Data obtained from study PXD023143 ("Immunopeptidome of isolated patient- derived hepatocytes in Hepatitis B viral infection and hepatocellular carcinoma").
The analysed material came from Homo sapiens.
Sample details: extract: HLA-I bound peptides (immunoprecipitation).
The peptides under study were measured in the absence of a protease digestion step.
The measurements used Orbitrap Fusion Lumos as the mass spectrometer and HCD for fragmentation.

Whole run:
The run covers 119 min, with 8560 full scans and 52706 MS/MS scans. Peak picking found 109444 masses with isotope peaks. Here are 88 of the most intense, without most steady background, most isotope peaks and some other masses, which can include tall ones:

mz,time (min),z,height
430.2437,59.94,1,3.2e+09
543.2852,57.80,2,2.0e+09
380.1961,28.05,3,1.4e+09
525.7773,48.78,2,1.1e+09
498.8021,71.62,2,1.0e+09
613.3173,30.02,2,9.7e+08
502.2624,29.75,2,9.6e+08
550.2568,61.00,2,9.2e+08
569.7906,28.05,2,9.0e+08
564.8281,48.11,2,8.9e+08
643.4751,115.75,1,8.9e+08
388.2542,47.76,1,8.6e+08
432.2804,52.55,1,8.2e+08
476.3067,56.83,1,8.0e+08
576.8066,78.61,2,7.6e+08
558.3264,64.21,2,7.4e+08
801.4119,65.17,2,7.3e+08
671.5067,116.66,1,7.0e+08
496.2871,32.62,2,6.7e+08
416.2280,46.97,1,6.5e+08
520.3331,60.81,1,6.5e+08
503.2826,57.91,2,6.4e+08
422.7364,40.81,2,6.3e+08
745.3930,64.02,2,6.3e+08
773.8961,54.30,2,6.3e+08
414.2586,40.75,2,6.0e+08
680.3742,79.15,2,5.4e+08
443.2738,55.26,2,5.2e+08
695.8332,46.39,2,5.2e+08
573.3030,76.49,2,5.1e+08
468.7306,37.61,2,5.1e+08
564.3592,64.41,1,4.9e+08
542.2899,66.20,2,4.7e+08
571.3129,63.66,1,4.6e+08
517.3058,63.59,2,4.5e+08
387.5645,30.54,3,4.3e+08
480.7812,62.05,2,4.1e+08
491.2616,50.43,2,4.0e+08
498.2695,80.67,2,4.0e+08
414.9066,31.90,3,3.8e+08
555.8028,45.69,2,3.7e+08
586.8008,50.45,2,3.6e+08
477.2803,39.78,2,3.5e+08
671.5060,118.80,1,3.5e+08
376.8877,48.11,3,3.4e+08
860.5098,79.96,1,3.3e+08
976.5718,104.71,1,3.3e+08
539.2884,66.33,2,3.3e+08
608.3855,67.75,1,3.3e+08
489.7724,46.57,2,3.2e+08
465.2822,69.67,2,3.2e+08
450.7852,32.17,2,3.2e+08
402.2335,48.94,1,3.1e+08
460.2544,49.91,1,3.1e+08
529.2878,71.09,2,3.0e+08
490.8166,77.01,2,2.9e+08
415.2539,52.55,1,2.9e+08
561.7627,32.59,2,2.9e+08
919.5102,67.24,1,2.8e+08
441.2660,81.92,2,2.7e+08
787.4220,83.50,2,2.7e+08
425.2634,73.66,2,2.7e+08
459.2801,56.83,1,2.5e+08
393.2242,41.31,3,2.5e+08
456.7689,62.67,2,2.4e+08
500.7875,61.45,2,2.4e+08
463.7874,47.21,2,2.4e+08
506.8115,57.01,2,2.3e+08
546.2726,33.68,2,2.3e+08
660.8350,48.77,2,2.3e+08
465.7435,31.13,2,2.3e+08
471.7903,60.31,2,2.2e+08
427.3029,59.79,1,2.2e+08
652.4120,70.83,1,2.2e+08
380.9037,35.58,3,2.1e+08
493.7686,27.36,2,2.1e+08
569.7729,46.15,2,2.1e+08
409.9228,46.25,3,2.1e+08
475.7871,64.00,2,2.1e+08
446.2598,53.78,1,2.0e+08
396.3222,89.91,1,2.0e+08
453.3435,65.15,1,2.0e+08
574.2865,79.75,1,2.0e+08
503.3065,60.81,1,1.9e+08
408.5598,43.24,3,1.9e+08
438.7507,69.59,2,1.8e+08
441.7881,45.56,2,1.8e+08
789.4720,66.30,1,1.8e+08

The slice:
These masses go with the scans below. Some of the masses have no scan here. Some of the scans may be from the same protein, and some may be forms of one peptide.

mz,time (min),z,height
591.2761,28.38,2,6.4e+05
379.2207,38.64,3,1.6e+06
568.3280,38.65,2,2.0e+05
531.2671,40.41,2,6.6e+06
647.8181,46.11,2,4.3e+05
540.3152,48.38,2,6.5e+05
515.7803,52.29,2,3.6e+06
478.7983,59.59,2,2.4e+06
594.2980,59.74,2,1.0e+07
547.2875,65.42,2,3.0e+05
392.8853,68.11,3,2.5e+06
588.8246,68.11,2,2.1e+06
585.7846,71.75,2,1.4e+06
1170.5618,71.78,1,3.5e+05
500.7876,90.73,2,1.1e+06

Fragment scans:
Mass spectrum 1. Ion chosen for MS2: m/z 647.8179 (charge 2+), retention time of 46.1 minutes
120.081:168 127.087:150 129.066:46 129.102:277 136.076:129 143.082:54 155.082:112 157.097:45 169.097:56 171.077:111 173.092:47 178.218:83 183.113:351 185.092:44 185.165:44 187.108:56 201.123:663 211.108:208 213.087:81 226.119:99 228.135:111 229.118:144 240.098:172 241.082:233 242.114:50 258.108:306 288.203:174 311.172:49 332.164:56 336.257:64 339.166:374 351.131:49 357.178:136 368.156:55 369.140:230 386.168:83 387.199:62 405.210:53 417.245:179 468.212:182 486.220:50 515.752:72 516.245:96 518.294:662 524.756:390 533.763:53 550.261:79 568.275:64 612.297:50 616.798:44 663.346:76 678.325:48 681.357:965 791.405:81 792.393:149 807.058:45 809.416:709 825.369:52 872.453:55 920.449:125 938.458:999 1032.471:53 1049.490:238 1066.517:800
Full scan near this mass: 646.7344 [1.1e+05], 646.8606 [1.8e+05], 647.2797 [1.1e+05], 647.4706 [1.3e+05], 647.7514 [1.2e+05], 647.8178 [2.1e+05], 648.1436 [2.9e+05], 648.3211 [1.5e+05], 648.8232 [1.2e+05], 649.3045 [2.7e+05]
Interpreted peaks:
y2 288.203
y3 417.245
y4 518.294
y5 681.357
y6 809.416
y6(2+) 405.210
y7 938.458
y8 1066.517
y8(2+) 533.763
b2 229.118
b3 357.178
b4 486.220
y5-H2O 663.346
y6-H2O 791.405
y6-NH3 792.393
y7-H2O 920.449
y8-NH3 1049.490
y8-H2O(2+) 524.756
b2-H2O 211.108
b3-H2O 339.166
b4-H2O 468.212
a2 201.123
internal VQ 228.135
internal QE-H2O 240.098
internal QE 258.108
internal QEQ-H2O 368.156
internal QEQ 386.168
internal TER 387.199
internal YTER 550.261
imm Y 136.076
Best hit: EVQEQYTERL
Probability correct: 99%
Other possibilities: none found
From: Inverted formin-2 (INF2, Q27J81)

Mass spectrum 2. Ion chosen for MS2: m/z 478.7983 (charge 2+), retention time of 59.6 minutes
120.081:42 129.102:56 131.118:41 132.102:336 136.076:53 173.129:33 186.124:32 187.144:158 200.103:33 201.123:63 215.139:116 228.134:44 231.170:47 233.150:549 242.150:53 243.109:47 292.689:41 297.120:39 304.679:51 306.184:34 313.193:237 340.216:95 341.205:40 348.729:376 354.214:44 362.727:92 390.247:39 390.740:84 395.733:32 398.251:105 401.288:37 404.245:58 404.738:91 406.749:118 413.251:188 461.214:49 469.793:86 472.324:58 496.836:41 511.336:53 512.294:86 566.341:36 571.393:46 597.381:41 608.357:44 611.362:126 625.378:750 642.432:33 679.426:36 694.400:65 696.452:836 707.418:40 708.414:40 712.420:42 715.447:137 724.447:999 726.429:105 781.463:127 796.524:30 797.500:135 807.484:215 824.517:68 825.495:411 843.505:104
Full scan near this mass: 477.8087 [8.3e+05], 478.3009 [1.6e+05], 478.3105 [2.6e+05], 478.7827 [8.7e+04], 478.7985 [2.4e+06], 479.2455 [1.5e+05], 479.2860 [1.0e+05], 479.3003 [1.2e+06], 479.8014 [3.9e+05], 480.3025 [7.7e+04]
Interpreted peaks:
y1 132.102
y2 233.150
y6 715.447
y7 843.505
b2 242.150
b3 398.251
b4 511.336
b5 625.378
b5(2+) 313.193
b6 724.447
b6(2+) 362.727
b7 825.495
b7(2+) 413.251
y2-H2O 215.139
b5-NH3 608.357
b5-NH3(2+) 304.679
b6-NH3 707.418
b6-NH3(2+) 354.214
b7-H2O 807.484
b7-H2O(2+) 404.245
b7-NH3(2+) 404.738
a5 597.381
a6 696.452
a7 797.500
parent-H2O(2+) 469.793
internal VT-CO 173.129
internal VT 201.123
internal LN 228.134
internal QRLN 512.294
Best hit: LQRLNVTI
Probability correct: 95%
Other possibilities: none found
From: Probable helicase senataxin (SETX, Q7Z333)

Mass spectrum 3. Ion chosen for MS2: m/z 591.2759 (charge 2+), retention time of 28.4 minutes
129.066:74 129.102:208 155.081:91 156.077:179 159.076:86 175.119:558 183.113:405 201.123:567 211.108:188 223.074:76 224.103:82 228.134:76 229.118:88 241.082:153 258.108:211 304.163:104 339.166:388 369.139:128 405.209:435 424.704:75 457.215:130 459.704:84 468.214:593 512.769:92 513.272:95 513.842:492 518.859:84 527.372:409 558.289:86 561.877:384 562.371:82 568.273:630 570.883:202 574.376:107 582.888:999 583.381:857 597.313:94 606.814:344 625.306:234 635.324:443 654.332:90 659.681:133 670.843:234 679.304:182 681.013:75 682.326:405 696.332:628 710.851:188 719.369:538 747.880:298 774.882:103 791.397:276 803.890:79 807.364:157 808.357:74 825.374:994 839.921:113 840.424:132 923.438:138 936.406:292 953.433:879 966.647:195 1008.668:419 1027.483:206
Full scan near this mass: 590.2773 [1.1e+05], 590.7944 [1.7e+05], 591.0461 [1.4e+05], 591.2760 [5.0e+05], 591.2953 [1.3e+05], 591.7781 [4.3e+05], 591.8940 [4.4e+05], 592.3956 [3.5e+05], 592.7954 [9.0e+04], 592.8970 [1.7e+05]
Relative to scan 1, this peptide measures about 113.08 Da lighter. Recurring here: that scan's b2. Moved by the same mass: scan 1's y2 to 175.119 (y1 here), y3 to 304.163 (y2 here), y4 to 405.209 (y3 here), y5 to 568.273 (y4 here), y6 to 696.332 (y5 here).
Interpreted peaks:
y1 175.119
y2 304.163
y3 405.209
y4 568.273
y5 696.332
y6 825.374
y7 953.433
b2 229.118
y5-NH3 679.304
y6-H2O 807.364
y7-NH3 936.406
b2-H2O 211.108
b3-H2O 339.166
b4-H2O 468.214
a2 201.123
Best hit: EVQEQYTER
Probability correct: 99%
Other possibilities: none found
From: Inverted formin-2 (INF2, Q27J81)

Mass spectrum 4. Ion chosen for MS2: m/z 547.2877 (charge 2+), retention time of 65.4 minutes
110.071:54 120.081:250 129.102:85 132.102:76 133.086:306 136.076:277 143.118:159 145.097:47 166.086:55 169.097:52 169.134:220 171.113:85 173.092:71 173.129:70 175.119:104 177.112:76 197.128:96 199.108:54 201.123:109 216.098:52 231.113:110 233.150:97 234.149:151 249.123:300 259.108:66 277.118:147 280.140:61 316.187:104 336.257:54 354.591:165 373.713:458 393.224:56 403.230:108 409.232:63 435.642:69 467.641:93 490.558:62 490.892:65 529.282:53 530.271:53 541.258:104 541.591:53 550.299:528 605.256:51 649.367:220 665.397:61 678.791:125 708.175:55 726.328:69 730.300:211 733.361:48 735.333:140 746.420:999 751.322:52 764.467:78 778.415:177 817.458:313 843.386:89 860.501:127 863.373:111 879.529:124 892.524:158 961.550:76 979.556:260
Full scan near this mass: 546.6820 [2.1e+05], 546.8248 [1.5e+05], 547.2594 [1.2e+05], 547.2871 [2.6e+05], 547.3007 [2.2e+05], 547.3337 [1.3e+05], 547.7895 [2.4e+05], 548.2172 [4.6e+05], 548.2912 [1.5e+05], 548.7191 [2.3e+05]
Interpreted peaks:
y1 175.119
y3 403.230
y4 550.299
y5 649.367
y6 746.420
y6(2+) 373.713
y7 817.458
y7(2+) 409.232
b2 277.118
b2-H2O 259.108
a2 249.123
internal AP 169.097
internal PV-CO 169.134
internal PV 197.128
imm F 120.081
Best hit: EFAPVFVER
Probability correct: 99%
Other possibilities: none found
From: Calsyntenin-3 (CLSTN3, Q9BQT9)

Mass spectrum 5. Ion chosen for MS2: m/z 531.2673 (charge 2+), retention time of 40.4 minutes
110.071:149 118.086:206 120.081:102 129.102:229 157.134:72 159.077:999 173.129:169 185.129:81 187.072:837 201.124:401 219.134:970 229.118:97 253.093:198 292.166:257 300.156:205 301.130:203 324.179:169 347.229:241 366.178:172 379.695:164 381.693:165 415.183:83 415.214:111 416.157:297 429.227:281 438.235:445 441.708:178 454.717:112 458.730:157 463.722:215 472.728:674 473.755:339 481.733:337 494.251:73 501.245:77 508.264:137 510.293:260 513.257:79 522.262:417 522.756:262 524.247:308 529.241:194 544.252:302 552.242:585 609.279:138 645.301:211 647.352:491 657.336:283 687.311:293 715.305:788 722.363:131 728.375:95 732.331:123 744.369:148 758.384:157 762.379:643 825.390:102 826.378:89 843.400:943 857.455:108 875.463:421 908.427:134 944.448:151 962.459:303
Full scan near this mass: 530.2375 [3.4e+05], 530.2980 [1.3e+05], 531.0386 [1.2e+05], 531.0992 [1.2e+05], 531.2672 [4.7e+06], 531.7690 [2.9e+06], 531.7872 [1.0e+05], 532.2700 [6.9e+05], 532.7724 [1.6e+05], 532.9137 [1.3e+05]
Interpreted peaks:
y1 118.086
y2 219.134
y3 347.229
y4 510.293
y5 647.352
y5(2+) 324.179
y6 762.379
y6(2+) 381.693
y7 875.463
y7(2+) 438.235
y8(2+) 473.755
b2 187.072
b3 300.156
b4 415.183
b5 552.242
b6 715.305
b7 843.400
b8 944.448
b8(2+) 472.728
y2-H2O 201.124
y6-H2O 744.369
y7-H2O 857.455
y7-H2O(2+) 429.227
b7-H2O 825.390
b7-NH3 826.378
b8-H2O(2+) 463.722
a2 159.077
a5 524.247
a6 687.311
parent-H2O(2+) 522.262
parent-NH3(2+) 522.756
internal AL-CO 157.134
internal AL 185.129
internal LD 229.118
internal DH 253.093
internal YK 292.166
internal HY 301.130
internal LDH 366.178
internal DHY 416.157
internal LDHY 529.241
internal DHYK 544.252
imm H 110.071
Best hit: DALDHYKTV
Probability correct: 99%
Other possibilities: none found
From: Inverted formin-2 (INF2, Q27J81)

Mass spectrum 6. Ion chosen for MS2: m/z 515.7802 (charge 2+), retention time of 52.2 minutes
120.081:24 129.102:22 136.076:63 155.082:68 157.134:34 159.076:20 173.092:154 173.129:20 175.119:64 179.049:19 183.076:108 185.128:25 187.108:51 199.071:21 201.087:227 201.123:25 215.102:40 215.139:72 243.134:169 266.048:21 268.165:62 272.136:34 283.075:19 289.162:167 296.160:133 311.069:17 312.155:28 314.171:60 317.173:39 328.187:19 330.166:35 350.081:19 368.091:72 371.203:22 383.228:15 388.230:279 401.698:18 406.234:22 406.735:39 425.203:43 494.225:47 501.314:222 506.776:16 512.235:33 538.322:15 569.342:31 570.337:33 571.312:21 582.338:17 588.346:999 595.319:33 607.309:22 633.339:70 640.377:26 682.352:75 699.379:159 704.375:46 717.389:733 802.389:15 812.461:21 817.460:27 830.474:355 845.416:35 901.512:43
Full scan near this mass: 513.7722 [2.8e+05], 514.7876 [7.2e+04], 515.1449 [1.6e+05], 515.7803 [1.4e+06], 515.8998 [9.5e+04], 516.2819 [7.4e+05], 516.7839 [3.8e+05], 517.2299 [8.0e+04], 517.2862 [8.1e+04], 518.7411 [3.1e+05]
Interpreted peaks:
y1 175.119
y2 289.162
y3 388.230
y4 501.314
y5 588.346
y6 717.389
y7 830.474
y8 901.512
b2 201.087
b3 314.171
y2-NH3 272.136
y3-NH3 371.203
y5-H2O 570.337
y6-H2O 699.379
y7-H2O 812.461
y7-H2O(2+) 406.735
b2-H2O 183.076
b3-H2O 296.160
b4-H2O 425.203
b5-H2O 512.235
a2 173.092
parent-H2O(2+) 506.776
internal AL-CO 157.134
internal SL-CO 173.129
internal AL 185.128
internal SL 201.123
internal LE-CO 215.139
internal LE 243.134
internal LES-H2O 312.155
internal LES 330.166
Best hit: EALESLVNR
Probability correct: 99%
Other possibilities: none found
From: Inverted formin-2 (INF2, Q27J81)

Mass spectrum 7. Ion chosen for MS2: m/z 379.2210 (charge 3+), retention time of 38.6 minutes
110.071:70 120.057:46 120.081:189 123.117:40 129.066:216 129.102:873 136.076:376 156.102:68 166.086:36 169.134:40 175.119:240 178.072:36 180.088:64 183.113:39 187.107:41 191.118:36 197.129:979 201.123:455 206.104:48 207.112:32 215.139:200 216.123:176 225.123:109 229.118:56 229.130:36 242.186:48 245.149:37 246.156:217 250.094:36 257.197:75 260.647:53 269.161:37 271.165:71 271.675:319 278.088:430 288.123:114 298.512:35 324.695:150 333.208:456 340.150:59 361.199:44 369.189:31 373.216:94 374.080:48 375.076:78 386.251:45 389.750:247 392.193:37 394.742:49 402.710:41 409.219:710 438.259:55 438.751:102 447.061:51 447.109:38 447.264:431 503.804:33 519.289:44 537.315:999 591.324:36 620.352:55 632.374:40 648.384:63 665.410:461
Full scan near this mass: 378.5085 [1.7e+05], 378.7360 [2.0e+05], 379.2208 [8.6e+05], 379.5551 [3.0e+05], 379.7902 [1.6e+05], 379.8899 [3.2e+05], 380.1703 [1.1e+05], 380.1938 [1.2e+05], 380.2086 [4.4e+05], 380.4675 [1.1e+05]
Interpreted peaks:
y1 175.119
y2 246.156
y3 409.219
y4 537.315
y4(2+) 269.161
y5 665.410
y5(2+) 333.208
y6(2+) 389.750
y7(2+) 447.264
y7(3+) 298.512
y8(2+) 503.804
y2-NH3 229.130
y3-NH3 392.193
y4-NH3(2+) 260.647
y5-NH3 648.384
y5-NH3(2+) 324.695
y7-H2O(2+) 438.259
y7-NH3(2+) 438.751
b2-H2O 225.123
b3-H2O 340.150
a2 215.139
parent-H2O(3+) 373.216
internal ID-CO 201.123
internal ID 229.118
internal IK 242.186
internal KK 257.197
imm Y 136.076
Best hit: EIDIKKYAR
Probability correct: 99%
Other possibilities: none found
From: T-complex protein 1 subunit gamma (CCT3, P49368)

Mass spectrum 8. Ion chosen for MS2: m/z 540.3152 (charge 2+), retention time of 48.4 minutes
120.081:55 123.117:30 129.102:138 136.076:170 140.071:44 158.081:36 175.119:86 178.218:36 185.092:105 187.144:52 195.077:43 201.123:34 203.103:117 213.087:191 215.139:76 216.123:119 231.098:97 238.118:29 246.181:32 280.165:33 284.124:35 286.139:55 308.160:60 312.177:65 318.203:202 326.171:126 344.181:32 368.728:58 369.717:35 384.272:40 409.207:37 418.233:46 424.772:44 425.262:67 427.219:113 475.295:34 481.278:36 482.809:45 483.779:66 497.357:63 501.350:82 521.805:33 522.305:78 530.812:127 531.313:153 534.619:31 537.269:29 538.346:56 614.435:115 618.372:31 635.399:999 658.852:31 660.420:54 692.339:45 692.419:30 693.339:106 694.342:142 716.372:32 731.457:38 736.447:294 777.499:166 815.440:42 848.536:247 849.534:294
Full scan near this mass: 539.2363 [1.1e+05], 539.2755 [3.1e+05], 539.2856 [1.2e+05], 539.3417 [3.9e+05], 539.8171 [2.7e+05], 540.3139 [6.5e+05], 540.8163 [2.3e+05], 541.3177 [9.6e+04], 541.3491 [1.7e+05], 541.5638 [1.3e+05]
Interpreted peaks:
y1 175.119
y2 312.177
y3 425.262
y4 538.346
y5 635.399
y5(2+) 318.203
y6 736.447
y6(2+) 368.728
y7 849.534
b2 231.098
b3 344.181
y5-NH3 618.372
b2-H2O 213.087
b3-H2O 326.171
b4-H2O 427.219
a2 203.103
parent-H2O(2+) 531.313
internal TL-CO 187.144
internal TL 215.139
Best hit: ETLTPLIHR
Probability correct: 99%
Other possibilities: none found
From: Probable helicase senataxin (SETX, Q7Z333)
Likely also present: ETAYIRVKV (2+), giving y2 246.181, y4 501.350, y5 614.435, y6 777.499, y7 848.536

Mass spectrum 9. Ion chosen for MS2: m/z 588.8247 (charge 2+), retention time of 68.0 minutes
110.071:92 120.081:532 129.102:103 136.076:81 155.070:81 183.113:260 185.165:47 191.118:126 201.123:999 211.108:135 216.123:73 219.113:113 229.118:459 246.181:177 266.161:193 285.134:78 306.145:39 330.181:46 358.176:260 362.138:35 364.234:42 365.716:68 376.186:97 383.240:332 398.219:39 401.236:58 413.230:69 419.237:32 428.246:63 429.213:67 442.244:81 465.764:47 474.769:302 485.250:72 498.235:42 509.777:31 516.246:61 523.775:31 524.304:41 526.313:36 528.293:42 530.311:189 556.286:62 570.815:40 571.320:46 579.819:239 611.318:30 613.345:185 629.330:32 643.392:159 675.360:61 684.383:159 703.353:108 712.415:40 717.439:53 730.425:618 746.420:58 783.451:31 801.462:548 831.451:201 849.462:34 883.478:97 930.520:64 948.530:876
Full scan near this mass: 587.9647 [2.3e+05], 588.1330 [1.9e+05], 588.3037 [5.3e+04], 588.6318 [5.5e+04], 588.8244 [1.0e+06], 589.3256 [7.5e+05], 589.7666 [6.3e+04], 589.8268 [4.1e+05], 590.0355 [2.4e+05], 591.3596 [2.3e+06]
Interpreted peaks:
y2 246.181
y3 383.240
y4 530.311
y5 643.392
y6 730.425
y6(2+) 365.716
y7 801.462
y7(2+) 401.236
y8 948.530
y8(2+) 474.769
y9(2+) 524.304
b2 229.118
b3 376.186
y6-H2O 712.415
y7-H2O 783.451
y8-H2O 930.520
y8-H2O(2+) 465.764
b2-H2O 211.108
b3-H2O 358.176
b4-H2O 429.213
b5-H2O 516.246
b6-H2O 629.330
a2 201.123
parent-H2O(2+) 579.819
internal FA-CO 191.118
internal FA 219.113
internal HK 266.161
internal FH 285.134
internal FAS 306.145
internal LFH 398.219
internal FHK 413.230
internal SLFH 485.250
internal LFHK 526.313
imm H 110.071
imm F 120.081
Best hit: EVFASLFHKV
Probability correct: 99%
Other possibilities: none found
From: Inverted formin-2 (INF2, Q27J81)

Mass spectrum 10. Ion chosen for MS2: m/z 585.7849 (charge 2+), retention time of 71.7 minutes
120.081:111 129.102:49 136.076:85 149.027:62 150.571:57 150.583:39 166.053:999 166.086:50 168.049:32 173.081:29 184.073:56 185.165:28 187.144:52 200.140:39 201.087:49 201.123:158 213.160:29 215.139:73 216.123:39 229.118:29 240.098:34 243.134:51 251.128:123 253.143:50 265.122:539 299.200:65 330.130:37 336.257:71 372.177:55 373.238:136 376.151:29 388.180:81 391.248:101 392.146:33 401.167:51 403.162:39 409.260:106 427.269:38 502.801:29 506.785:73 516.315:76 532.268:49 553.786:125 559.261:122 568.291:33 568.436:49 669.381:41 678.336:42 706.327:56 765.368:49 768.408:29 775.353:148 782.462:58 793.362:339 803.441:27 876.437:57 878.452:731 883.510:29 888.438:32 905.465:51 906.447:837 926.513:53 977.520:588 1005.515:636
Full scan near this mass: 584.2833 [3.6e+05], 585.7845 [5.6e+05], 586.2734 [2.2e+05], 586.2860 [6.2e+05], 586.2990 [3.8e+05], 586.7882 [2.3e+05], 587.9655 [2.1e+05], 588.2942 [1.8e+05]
Interpreted peaks:
y1 166.053
y2 265.122
y6 768.408
b2 240.098
b3 403.162
b4 559.261
b5 706.327
b6 793.362
b7 906.447
b8 1005.515
y2-CH4SO 201.123
b6-H2O 775.353
b6-H2O(2+) 388.180
b7-H2O 888.438
a5 678.336
a6 765.368
a7 878.452
a8 977.520
parent-CH4SO(2+) 553.786
internal IV-CO 185.165
internal IV 213.160
imm F 120.081
imm Y 136.076
Best hit: [-17.0265]-QQYRFSIVM[+15.9949]
Probability correct: 99%
Other possibilities: none found
From: Inverted formin-2 (INF2, Q27J81)

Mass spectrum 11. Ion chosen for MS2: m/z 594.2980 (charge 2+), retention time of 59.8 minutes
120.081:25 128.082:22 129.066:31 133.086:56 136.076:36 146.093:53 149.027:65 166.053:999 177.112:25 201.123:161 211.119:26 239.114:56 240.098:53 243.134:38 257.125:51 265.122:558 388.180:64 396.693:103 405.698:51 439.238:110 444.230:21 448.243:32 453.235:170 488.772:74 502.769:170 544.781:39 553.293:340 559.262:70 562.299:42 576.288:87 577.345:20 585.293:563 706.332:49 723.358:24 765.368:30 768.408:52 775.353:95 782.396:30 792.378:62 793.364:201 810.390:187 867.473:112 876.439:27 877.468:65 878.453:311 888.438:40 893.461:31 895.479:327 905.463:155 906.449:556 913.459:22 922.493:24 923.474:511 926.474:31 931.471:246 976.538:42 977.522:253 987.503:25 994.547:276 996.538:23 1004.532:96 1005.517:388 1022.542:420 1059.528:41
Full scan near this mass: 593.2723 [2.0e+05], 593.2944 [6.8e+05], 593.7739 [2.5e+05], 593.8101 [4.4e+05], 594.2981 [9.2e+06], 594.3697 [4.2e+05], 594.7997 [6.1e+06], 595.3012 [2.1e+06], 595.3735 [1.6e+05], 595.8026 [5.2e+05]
Compared with scan 10, the neutral mass is about 17.03 Da heavier. Recurring here: that scan's y1, y2 and y6. Shifted by that mass: scan 10's b2 to 257.125, b4 to 576.288, b5 to 723.358, b6 to 810.390, b7 to 923.474.
Interpreted peaks:
y1 166.053
y2 265.122
y6 768.408
y7 931.471
y8 1059.528
b2 257.125
b4 576.288
b5 723.358
b6 810.390
b6(2+) 405.698
b7 923.474
b8 1022.542
y2-CH4SO 201.123
y7-CH4SO 867.473
y7-H2O 913.459
b2-H2O 239.114
b2-NH3 240.098
b4-NH3 559.262
b5-NH3 706.332
b6-H2O 792.378
b6-NH3 793.364
b6-H2O(2+) 396.693
b7-H2O 905.463
b7-NH3 906.449
b7-H2O(2+) 453.235
b8-H2O 1004.532
b8-NH3 1005.517
b8-H2O(2+) 502.769
a6 782.396
a7 895.479
a8 994.547
parent-CH4SO(2+) 562.299
parent-H2O(2+) 585.293
imm F 120.081
imm Y 136.076
Best hit: QQYRFSIVM[+15.9949]
Probability correct: 99%
Other possibilities: none found
From: Inverted formin-2 (INF2, Q27J81)

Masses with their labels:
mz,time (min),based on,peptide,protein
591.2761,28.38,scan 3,EVQEQYTER,INF2
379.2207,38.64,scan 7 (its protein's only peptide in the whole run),EIDIKKYAR,CCT3 (rests on one peptide)
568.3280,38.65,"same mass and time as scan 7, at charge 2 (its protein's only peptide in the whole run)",EIDIKKYAR,CCT3 (rests on one peptide)
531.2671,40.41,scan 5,DALDHYKTV,INF2
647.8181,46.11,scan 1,EVQEQYTERL,INF2
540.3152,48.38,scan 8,ETLTPLIHR,SETX
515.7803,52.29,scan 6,EALESLVNR,INF2
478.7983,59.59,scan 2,LQRLNVTI,SETX
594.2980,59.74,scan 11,QQYRFSIVM[+15.9949],INF2
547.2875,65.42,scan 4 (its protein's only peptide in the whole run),EFAPVFVER,CLSTN3 (rests on one peptide)
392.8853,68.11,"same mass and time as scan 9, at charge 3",EVFASLFHKV,INF2
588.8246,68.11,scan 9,EVFASLFHKV,INF2
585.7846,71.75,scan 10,[-17.0265]-QQYRFSIVM[+15.9949],INF2
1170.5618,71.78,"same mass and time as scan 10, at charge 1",[-17.0265]-QQYRFSIVM[+15.9949],INF2
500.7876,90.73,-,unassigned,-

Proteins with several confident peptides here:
- Scans 1, 3, 5, 6, 9, 10 and 11: 6 peptides of Inverted formin-2 (INF2, Q27J81). These scans cover residues 163-171, 174-182, 273-282, 313-321 and 860-869 of its 1249 residues.
- Scans 2 and 8: 2 peptides of Probable helicase senataxin (SETX, Q7Z333). These scans cover residues 2190-2198 and 2405-2412 of its 2677 residues.